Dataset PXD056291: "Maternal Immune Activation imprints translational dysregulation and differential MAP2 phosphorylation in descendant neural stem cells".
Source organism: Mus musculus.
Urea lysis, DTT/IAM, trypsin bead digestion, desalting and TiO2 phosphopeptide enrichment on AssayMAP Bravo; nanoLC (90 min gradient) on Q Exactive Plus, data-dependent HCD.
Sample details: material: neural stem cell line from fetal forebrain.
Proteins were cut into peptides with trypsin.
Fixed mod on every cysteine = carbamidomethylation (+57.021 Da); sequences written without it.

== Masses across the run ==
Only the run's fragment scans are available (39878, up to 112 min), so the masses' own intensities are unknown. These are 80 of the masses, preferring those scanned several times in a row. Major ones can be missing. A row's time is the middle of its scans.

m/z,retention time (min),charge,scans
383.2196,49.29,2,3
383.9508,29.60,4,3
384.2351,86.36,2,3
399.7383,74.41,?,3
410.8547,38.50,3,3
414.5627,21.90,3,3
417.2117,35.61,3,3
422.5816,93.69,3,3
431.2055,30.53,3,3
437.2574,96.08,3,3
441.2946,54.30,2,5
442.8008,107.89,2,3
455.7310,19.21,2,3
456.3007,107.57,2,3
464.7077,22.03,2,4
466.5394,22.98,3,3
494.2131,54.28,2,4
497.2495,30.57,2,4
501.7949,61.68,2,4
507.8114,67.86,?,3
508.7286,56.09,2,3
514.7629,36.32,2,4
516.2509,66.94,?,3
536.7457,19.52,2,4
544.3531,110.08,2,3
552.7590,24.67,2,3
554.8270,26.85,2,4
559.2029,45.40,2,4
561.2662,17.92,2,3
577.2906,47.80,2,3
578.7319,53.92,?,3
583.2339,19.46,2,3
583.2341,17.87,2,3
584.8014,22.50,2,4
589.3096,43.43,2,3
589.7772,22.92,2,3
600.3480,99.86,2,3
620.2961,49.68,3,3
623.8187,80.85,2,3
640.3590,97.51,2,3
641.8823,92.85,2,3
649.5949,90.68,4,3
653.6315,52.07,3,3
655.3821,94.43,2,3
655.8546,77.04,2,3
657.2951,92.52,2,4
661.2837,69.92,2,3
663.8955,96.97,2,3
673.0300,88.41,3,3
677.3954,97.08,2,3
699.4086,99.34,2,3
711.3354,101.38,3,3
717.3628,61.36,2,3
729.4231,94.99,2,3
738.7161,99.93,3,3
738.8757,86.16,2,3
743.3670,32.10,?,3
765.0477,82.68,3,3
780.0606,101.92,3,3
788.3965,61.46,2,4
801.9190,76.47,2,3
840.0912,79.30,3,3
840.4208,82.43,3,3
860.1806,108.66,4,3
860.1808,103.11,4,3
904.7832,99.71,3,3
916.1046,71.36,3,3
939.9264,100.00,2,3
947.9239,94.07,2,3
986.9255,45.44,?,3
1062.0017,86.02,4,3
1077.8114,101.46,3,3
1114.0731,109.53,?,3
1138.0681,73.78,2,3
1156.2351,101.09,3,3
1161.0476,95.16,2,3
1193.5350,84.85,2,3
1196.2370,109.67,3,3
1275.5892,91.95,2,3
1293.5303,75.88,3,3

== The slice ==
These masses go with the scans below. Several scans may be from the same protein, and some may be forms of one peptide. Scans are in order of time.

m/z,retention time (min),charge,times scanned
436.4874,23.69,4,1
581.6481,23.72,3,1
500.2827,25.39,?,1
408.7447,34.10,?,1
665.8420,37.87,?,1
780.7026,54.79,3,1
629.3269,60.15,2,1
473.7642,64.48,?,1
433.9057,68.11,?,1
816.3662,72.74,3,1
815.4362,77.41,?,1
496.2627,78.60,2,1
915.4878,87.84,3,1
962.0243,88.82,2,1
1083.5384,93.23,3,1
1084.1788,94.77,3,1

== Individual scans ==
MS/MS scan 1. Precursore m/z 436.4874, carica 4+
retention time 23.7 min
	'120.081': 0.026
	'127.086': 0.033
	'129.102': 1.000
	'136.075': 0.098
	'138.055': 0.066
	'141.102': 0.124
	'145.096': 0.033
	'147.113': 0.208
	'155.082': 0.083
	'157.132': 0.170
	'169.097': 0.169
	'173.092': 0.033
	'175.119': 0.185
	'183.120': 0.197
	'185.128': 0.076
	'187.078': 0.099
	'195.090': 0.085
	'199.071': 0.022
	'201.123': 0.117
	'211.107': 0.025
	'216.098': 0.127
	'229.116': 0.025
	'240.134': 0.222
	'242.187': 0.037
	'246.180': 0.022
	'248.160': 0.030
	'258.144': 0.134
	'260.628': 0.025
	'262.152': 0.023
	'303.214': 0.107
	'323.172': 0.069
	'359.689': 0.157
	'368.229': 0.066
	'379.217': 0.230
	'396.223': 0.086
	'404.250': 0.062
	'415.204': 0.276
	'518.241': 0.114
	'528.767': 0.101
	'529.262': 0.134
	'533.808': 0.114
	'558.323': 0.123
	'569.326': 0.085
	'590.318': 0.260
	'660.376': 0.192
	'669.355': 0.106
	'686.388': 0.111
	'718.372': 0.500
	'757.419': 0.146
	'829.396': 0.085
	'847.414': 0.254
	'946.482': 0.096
Ions assigned:
147.113: y1
404.250: y3
590.318: y5
718.372: y7
359.689: y7^2
847.414: y8
946.482: y9
242.187: b2
129.102: y1-H2O
258.144: y2-H2O
415.204: y8-H2O^2
528.767: y10-H2O^2
529.262: y10-NH3^2
240.134: internal PAA
368.229: internal KPAA
Best hit: IKPAATSQVEGAGEKEK (very likely)

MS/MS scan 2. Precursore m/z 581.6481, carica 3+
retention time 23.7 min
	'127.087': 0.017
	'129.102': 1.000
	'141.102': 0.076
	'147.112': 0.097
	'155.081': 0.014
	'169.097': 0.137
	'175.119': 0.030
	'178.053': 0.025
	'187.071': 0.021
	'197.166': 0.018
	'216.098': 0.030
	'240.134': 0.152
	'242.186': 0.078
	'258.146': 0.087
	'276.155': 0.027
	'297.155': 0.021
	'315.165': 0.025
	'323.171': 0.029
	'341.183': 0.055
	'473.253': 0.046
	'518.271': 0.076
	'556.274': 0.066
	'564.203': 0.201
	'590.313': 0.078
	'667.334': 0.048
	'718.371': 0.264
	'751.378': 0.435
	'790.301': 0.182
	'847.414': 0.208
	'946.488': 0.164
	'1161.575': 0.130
Same neutral mass as scan 1, at another charge and at about the same time. Recurring here: that scan's b2, y1, y5, y7, y8 and y9.
Ions assigned:
147.112: y1
276.155: y2
590.313: y5
718.371: y7
847.414: y8
946.488: y9
1161.575: y11
667.334: y13^2
751.378: y15^2
242.186: b2
129.102: y1-H2O
258.146: y2-H2O
141.102: internal PA-CO
169.097: internal PA
187.071: internal EG
216.098: internal SQ
240.134: internal PAA
297.155: internal SQV-H2O
315.165: internal SQV
341.183: internal PAAT
556.274: internal PAATSQ
Best hit: IKPAATSQVEGAGEKEK (near certain)

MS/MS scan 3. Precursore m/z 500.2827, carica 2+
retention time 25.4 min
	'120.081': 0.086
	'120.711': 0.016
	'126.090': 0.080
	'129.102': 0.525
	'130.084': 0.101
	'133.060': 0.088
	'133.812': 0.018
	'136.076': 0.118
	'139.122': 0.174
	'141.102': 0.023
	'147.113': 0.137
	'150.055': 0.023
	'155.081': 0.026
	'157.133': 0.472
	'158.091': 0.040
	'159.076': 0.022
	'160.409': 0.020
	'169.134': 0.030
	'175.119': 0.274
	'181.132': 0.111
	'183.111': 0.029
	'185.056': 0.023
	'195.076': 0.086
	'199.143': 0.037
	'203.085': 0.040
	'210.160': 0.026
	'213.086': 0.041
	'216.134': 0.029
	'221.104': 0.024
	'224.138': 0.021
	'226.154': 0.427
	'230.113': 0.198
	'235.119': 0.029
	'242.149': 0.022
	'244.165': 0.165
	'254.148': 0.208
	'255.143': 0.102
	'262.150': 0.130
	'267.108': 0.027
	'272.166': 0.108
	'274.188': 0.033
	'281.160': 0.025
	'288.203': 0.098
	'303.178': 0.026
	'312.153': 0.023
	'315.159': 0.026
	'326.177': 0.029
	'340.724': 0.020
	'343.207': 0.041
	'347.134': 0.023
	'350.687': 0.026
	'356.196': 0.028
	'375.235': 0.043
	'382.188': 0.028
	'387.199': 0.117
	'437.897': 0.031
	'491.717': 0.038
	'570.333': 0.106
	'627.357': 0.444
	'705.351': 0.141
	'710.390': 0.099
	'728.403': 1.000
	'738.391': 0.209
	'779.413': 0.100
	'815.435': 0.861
Ions assigned:
175.119: y1
303.178: y2
627.357: y5
728.403: y6
815.435: y7
158.091: y1-NH3
710.390: y6-H2O
356.196: y6-NH3^2
254.148: b3-H2O
157.133: a2
244.165: a3
159.076: internal AS
242.149: internal LQ
Best hit: LASTPNLQR (near certain)

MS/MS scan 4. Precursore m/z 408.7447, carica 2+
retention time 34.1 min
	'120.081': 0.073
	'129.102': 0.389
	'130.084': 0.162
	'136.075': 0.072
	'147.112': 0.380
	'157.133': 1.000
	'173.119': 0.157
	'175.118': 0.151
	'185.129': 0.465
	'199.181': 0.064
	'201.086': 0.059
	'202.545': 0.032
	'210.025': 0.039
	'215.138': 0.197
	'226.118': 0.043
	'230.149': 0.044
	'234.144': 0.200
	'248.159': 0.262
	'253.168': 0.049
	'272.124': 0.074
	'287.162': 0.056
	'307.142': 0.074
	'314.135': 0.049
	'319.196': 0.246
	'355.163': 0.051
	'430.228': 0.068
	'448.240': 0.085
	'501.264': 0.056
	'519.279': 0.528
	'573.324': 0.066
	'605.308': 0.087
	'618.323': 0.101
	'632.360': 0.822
Ions assigned:
147.112: y1
248.159: y2
319.196: y3
448.240: y4
519.279: y5
632.360: y6
185.129: b2
129.102: y1-H2O
130.084: y1-NH3
230.149: y2-H2O
430.228: y4-H2O
501.264: y5-H2O
157.133: a2
201.086: internal AE
272.124: internal AEA
Best hit: ALIAEATK (near certain)

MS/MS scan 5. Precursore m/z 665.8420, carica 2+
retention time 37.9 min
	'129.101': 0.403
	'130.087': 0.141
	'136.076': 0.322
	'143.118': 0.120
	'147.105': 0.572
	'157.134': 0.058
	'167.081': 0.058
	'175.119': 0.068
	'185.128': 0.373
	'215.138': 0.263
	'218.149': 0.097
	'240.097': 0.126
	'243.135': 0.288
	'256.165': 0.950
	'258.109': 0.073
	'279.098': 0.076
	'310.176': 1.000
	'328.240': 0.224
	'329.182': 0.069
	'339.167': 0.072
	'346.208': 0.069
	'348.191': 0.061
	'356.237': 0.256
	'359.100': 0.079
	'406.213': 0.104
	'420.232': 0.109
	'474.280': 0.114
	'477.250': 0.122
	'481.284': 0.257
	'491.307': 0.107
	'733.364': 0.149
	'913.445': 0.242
Ions assigned:
218.149: y2
346.208: y3
477.250: y4
733.364: y6
243.135: b2
129.101: y1-H2O
130.087: y1-NH3
329.182: y3-NH3
215.138: a2
Best hit: LEQNLQQMQAK (very likely)

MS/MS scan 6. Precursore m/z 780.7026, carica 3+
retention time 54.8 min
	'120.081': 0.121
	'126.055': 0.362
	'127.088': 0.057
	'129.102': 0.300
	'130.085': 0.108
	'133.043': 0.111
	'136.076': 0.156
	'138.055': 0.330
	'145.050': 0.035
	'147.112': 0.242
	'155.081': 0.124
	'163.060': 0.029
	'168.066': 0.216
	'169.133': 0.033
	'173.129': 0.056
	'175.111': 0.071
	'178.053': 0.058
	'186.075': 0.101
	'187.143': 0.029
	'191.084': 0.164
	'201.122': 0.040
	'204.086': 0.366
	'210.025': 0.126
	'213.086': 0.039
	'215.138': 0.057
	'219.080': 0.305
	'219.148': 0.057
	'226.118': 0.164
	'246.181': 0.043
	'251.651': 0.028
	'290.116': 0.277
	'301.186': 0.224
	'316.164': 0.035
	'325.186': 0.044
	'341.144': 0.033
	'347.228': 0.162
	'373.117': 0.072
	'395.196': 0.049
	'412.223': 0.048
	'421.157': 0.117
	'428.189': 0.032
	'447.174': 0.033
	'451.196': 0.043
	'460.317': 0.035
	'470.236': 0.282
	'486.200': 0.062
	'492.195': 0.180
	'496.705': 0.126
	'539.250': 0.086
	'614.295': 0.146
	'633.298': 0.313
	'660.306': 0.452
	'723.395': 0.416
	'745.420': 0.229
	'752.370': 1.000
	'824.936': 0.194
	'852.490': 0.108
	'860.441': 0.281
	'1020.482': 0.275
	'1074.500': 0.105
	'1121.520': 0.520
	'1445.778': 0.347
Ions assigned: no assignments
Best hit: no peptide assigned

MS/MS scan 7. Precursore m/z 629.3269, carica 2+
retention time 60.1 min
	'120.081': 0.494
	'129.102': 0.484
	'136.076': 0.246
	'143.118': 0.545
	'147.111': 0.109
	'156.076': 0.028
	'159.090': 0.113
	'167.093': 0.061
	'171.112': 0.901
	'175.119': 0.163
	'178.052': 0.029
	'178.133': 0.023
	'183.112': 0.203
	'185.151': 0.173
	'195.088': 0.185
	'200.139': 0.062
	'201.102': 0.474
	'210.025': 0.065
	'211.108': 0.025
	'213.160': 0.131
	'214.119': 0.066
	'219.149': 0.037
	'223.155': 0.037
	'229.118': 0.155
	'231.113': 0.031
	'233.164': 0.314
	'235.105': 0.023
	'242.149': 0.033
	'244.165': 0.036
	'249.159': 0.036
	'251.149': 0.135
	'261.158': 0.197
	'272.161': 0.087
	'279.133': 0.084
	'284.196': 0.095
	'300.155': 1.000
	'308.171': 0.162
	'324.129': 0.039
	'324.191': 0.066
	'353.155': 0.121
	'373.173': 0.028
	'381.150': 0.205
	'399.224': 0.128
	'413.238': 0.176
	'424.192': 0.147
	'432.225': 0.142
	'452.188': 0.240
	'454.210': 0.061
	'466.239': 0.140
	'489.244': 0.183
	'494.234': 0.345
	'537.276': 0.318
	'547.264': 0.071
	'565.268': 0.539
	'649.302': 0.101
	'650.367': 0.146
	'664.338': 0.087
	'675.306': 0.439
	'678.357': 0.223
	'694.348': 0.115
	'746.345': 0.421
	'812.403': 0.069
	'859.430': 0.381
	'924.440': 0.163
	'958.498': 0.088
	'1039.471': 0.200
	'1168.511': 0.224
Ions assigned:
432.225: y3
489.244: y4
675.306: y6
746.345: y7
859.430: y8
958.498: y9
171.112: b2
300.155: b3
399.224: b4
143.118: a2
272.161: a3
242.149: internal LAG
284.196: internal VLA
308.171: internal GHL
324.129: internal EGH
381.150: internal GEGH
413.238: internal AEVL
136.076: imm. Y
Best hit: VAEVLAGEGHLY (near certain)

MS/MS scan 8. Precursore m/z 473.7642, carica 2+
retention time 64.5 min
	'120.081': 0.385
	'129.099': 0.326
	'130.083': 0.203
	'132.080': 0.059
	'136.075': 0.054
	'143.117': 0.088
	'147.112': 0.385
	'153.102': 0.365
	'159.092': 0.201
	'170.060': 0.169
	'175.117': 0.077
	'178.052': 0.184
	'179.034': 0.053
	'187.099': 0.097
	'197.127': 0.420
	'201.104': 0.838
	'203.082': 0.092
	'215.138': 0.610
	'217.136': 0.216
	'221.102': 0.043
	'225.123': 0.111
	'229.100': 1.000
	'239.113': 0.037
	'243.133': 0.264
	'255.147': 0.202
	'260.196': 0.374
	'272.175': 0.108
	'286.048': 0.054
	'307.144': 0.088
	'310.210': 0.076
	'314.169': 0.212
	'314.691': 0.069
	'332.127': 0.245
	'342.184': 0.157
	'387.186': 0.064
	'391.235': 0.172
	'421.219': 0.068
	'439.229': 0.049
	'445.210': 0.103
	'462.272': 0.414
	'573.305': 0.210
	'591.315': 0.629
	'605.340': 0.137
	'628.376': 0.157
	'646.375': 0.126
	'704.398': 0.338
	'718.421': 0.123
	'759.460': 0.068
Ions assigned:
147.112: y1
260.196: y2
391.235: y3
462.272: y4
591.315: y5
704.398: y6
243.133: b2
573.305: y5-H2O
225.123: b2-H2O
215.138: a2
314.169: internal IEA
332.127: internal EAM
445.210: internal IEAM
Best hit: ELIEAMLK (very likely)

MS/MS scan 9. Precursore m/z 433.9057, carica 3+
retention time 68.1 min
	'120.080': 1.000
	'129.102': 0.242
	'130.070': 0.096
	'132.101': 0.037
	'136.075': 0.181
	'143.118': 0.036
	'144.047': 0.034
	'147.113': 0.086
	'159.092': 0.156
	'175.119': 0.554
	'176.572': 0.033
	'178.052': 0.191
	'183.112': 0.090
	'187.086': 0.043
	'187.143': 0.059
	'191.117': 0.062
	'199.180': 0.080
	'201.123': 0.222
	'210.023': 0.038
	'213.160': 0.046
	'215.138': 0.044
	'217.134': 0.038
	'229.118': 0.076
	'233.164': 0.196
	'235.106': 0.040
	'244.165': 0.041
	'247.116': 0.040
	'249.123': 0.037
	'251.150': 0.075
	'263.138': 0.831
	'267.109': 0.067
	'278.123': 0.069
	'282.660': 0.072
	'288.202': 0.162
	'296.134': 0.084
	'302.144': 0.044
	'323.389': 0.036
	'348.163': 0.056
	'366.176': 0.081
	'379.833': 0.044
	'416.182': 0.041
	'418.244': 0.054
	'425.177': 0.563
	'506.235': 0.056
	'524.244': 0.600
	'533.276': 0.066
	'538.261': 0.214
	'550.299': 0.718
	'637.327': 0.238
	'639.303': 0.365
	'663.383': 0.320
Ions assigned:
175.119: y1
288.202: y2
550.299: y4
663.383: y5
296.134: b3
425.177: b4
524.244: b5
637.327: b6
418.244: y3-NH3
533.276: y4-NH3
278.123: b3-H2O
506.235: b5-H2O
201.123: internal EV-CO
213.160: internal VI
229.118: internal EV
267.109: internal HE
348.163: internal HEV-H2O
366.176: internal HEV
120.080: imm. F
Best hit: SAHEVILDFIR (near certain)

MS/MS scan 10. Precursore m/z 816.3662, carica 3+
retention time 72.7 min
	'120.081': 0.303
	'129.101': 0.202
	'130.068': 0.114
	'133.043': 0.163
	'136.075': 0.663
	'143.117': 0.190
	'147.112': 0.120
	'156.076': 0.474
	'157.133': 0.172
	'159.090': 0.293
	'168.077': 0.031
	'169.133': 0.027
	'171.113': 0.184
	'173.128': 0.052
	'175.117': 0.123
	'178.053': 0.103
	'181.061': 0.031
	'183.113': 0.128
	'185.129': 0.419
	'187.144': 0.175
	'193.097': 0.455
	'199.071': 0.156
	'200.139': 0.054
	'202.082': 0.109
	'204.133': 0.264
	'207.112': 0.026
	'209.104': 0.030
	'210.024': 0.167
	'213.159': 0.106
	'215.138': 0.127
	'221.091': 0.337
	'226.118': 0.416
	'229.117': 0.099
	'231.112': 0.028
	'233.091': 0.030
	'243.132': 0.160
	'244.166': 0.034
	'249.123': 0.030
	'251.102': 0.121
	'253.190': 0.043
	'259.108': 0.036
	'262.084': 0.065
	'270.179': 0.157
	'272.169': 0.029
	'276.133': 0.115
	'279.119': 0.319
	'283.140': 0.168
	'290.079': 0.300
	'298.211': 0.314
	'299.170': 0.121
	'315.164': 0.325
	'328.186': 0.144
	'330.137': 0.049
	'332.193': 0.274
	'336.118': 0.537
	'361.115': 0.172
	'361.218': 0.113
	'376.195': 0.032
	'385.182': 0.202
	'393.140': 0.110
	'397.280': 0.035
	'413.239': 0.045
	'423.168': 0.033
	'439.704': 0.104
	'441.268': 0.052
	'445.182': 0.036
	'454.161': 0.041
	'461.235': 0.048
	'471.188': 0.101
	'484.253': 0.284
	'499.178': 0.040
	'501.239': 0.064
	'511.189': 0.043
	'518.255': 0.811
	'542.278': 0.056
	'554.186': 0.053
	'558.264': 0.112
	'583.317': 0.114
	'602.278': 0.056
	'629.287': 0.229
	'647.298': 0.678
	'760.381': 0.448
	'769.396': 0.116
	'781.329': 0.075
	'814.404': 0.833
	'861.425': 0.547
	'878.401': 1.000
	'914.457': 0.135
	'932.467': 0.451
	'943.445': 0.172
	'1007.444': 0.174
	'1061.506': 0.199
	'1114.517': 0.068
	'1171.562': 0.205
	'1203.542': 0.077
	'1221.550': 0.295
Ions assigned:
147.112: y1
204.133: y2
332.193: y3
461.235: y4
518.255: y5
647.298: y6
760.381: y7
861.425: y8
932.467: y9
1061.506: y10
221.091: b2
336.118: b3
499.178: b4
129.101: y1-H2O
315.164: y3-NH3
629.287: y6-H2O
914.457: y9-H2O
193.097: a2
471.188: a4
143.117: internal GI-CO
171.113: internal GI
187.144: internal TL-CO
215.138: internal TL
226.118: internal PQ
243.132: internal LE
262.084: internal CE-CO
276.133: internal QF
283.140: internal GPQ
290.079: internal CE
299.170: internal QGI
361.115: internal CEA
558.264: internal PQFQG
120.081: imm. F
133.043: imm. C(cam)
136.075: imm. Y
Best hit: GYDYGPQFQGICEATLEGEQGK (near certain)

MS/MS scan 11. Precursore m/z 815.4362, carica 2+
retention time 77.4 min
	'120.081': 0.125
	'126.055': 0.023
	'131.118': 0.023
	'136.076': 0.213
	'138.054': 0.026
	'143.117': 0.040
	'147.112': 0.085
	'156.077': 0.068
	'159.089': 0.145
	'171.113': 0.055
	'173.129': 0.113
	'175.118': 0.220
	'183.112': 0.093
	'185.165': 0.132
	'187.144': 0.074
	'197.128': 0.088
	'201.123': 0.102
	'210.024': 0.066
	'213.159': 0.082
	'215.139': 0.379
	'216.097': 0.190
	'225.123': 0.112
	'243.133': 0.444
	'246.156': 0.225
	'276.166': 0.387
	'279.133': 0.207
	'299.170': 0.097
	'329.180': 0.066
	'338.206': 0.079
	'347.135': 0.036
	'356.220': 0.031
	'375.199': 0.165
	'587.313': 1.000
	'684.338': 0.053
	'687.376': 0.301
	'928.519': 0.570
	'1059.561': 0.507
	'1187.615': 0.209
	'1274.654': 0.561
Ions assigned:
175.118: y1
246.156: y2
375.199: y3
687.376: y6
928.519: y8
1059.561: y9
1187.615: y10
1274.654: y11
243.133: b2
356.220: b3
225.123: b2-H2O
338.206: b3-H2O
684.338: b6-H2O
215.139: a2
173.129: internal IS-CO
183.112: internal IS-H2O
201.123: internal IS
216.097: internal SQ
329.180: internal ISQ
347.135: internal SQM
Best hit: ELISQMLQVNVEAR (near certain)

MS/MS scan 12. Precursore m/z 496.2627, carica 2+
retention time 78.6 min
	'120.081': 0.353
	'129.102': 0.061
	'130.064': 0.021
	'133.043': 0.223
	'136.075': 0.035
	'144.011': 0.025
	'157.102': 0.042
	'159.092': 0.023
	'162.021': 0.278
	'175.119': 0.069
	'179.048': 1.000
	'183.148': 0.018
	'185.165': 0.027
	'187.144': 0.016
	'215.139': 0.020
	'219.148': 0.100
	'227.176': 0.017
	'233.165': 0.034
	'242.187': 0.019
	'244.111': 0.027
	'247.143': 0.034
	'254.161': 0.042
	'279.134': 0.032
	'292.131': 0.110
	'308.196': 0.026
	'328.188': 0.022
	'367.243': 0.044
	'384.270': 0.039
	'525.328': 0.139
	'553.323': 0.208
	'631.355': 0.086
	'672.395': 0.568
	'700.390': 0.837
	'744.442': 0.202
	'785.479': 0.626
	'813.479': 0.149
Ions assigned:
179.048: y1
292.131: y2
254.161: b2
367.243: b3
553.323: b4
700.390: b5
813.479: b6
525.328: a4
672.395: a5
785.479: a6
120.081: imm. F
133.043: imm. C(cam)
159.092: imm. W
Best hit: RPLWFIC (very likely)

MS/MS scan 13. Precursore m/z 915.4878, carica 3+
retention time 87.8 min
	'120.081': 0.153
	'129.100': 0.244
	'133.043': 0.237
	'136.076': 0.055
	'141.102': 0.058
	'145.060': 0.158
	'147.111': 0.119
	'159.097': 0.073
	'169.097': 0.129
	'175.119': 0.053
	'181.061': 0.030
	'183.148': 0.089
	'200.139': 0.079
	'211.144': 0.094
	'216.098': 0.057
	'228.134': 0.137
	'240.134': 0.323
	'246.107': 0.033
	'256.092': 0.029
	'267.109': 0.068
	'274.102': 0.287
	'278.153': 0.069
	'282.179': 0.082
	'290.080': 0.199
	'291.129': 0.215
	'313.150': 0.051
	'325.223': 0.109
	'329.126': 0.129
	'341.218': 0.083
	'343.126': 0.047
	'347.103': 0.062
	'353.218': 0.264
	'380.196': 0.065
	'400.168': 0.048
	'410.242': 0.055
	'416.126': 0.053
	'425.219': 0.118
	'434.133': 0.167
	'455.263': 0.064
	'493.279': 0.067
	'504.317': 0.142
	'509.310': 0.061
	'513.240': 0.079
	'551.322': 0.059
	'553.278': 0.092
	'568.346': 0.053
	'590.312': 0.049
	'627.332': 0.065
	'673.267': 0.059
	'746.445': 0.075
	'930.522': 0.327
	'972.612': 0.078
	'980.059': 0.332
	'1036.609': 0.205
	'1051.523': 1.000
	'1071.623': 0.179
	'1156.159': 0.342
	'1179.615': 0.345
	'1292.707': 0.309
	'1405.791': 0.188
Ions assigned:
147.111: y1
278.153: y2
425.219: y3
553.278: y4
1051.523: y9
1179.615: y10
590.312: y10^2
1292.707: y11
1405.791: y12
930.522: y17^2
980.059: y18^2
1036.609: y19^2
1156.159: y22^2
145.060: b2
274.102: b3
434.133: b4
673.267: b7
129.100: y1-H2O
256.092: b3-H2O
416.126: b4-H2O
246.107: a3
141.102: internal PA-CO
169.097: internal PA
200.139: internal IN-CO
216.098: internal NT
228.134: internal IN
240.134: internal PAA
290.080: internal EC
313.150: internal PNT
329.126: internal CPA
341.218: internal INL
347.103: internal GEC
353.218: internal PAAL
509.310: internal PAALVG
120.081: imm. F
133.043: imm. C(cam)
Best hit: SGECPAALVGGINLLLKPNTSVQFMK (near certain)

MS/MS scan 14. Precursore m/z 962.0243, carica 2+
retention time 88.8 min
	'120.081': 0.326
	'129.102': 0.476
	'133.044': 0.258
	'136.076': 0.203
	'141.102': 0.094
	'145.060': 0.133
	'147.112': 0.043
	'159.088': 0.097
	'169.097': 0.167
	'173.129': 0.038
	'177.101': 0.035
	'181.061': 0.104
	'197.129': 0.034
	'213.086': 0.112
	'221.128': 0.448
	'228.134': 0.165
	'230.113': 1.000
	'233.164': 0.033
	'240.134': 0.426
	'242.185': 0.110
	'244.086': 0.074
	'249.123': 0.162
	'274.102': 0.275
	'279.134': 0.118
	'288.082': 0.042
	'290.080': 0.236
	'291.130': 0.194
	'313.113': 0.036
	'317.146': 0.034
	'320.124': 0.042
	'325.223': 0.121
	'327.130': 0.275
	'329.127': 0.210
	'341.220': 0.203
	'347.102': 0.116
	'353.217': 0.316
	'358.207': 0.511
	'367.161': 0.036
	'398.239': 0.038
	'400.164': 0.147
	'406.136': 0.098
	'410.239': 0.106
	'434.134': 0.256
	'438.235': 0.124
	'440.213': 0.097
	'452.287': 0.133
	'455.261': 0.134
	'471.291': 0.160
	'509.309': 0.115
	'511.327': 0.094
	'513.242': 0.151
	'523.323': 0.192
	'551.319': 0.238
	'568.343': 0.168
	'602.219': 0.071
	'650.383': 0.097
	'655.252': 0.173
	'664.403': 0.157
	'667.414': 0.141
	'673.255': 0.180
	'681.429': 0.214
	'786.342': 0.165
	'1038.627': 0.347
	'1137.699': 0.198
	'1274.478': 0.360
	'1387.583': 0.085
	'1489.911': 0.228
Compared with scan 13, this peptide measures about 821.41 Da lighter. Recurring here: that scan's b2, b3, b4 and b7. Shifted by that mass: scan 13's y9 to 230.113 (y2 here), y10 to 358.207 (y3 here), y11 to 471.291 (y4 here).
Ions assigned:
230.113: y2
358.207: y3
471.291: y4
1038.627: y10
1137.699: y11
1489.911: y15
145.060: b2
274.102: b3
434.134: b4
602.219: b6
673.255: b7
786.342: b8
213.086: y2-NH3
655.252: b7-H2O
406.136: a4
228.134: internal GGI
240.134: internal PAA
329.127: internal CPA
341.220: internal INL
347.102: internal GEC
353.217: internal PAAL
398.239: internal GINL
400.164: internal CPAA
452.287: internal PAALV
509.309: internal PAALVG
133.044: imm. C(cam)
Best hit: SGECPAALVGGINLLLKPN (near certain)

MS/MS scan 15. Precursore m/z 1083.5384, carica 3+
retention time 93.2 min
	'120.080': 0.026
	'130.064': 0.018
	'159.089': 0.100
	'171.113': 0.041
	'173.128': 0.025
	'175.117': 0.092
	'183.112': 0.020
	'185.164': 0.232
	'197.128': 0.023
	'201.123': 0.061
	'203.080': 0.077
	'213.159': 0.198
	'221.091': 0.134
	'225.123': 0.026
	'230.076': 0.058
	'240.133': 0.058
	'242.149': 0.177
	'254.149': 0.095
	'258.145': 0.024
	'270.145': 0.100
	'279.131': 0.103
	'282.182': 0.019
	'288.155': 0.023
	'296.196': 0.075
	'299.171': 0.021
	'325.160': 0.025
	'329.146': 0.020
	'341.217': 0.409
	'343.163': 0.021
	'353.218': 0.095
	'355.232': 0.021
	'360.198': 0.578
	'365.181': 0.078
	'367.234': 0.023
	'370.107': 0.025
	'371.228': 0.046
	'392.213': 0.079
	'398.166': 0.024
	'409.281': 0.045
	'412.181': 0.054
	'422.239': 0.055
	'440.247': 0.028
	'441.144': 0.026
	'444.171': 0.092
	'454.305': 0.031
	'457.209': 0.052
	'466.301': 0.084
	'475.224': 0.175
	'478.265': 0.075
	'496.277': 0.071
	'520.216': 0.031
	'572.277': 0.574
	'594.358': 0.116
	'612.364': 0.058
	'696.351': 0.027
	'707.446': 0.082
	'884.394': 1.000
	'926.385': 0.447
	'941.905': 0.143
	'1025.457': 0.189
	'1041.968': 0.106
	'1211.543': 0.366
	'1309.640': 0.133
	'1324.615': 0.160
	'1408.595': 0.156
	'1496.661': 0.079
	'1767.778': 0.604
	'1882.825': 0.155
Ions assigned:
175.117: y1
360.198: y3
475.224: y4
572.277: y5
926.385: y8
1025.457: y9
1211.543: y10
1324.615: y11
1496.661: y13
1767.778: y16
884.394: y16^2
941.905: y17^2
1041.968: y19^2
213.159: b2
341.217: b3
454.305: b4
612.364: b6
594.358: b6-H2O
707.446: b7-H2O
185.164: a2
171.113: internal LG
173.128: internal LS-CO
183.112: internal LS-H2O
201.123: internal LS
230.076: internal DN
242.149: internal LQ
299.171: internal QLG
329.146: internal VDN
355.232: internal LQL
371.228: internal GTLV
398.166: internal PN[+0.9840]GQ
444.171: internal PSSGD
159.089: imm. W
Best hit: VLQLGTLVDNLSIDPSSGDIWVGCHPN[+0.9840]GQR (near certain)

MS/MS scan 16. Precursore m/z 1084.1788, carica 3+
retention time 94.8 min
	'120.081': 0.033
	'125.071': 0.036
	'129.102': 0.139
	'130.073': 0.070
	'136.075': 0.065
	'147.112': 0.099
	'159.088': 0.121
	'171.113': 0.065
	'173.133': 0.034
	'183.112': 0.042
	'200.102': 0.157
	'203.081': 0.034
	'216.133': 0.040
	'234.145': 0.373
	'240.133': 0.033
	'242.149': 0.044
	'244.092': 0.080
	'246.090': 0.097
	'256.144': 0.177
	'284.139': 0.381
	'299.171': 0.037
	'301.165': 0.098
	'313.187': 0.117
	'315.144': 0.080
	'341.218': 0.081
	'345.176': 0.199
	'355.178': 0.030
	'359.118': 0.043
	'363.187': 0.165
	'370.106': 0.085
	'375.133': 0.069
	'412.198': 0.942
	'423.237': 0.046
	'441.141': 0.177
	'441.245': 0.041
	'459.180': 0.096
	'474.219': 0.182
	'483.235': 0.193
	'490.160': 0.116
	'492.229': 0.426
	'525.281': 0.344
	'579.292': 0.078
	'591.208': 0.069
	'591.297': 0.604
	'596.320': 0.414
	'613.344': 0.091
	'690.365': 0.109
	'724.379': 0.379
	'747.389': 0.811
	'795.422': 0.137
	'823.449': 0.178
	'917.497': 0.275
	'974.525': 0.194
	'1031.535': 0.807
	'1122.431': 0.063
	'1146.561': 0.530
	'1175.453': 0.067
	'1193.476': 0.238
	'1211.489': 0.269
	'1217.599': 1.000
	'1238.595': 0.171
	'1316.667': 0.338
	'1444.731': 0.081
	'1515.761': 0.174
Ions assigned:
147.112: y1
234.145: y2
363.187: y3
492.229: y4
591.297: y5
690.365: y6
747.389: y7
917.497: y9
1031.535: y11
1146.561: y12
1217.599: y13
1316.667: y14
1444.731: y15
1515.761: y16
246.090: b2
375.133: b3
490.160: b4
591.208: b5
1211.489: b11
129.102: y1-H2O
216.133: y2-H2O
345.176: y3-H2O
474.219: y4-H2O
1122.431: b10-H2O
1193.476: b11-H2O
171.113: internal VA
200.102: internal AQ
242.149: internal QL
244.092: internal NE
256.144: internal PW-CO
284.139: internal PW
299.171: internal AQV
313.187: internal QLA
315.144: internal WQ
355.178: internal APW
359.118: internal NED
412.198: internal PWQ
441.245: internal QLAQ
483.235: internal APWQ
525.281: internal PWQL
596.320: internal PWQLA
724.379: internal PWQLAQ
136.075: imm. Y
Best hit: MNEDTGTDYLAPWQLAQVADGGGIGVVEESK (near certain)

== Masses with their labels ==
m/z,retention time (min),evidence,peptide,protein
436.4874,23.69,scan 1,IKPAATSQVEGAGEKEK,Znf512
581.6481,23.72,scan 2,IKPAATSQVEGAGEKEK,Znf512
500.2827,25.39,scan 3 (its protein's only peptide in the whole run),LASTPNLQR,Kcnv2 (rests on one peptide)
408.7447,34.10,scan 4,ALIAEATK,Fasn
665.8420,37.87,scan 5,LEQNLQQMQAK,Tpr
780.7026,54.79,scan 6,unknown,-
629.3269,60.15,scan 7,VAEVLAGEGHLY,Fasn
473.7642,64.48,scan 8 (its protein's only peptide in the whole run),ELIEAMLK,Scarb2 (rests on one peptide)
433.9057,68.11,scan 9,SAHEVILDFIR,Spire1
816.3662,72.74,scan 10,GYDYGPQFQGICEATLEGEQGK,Fasn
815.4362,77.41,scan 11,ELISQMLQVNVEAR,Dclk2
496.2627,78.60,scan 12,RPLWFIC,Fasn
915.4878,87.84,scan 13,SGECPAALVGGINLLLKPNTSVQFMK,Fasn
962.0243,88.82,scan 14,SGECPAALVGGINLLLKPN,Fasn
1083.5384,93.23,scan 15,VLQLGTLVDNLSIDPSSGDIWVGCHPN[+0.9840]GQR,Pon2
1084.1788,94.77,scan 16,MNEDTGTDYLAPWQLAQVADGGGIGVVEESK,Ptgr2

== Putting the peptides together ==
- Scans 4, 7, 10, 12, 13 and 14: 6 peptides of Fatty acid synthase (Fasn, P19096). These scans cover residues 177-202, 490-496, 999-1020, 1237-1248 and 1947-1954 of its 2504 residues.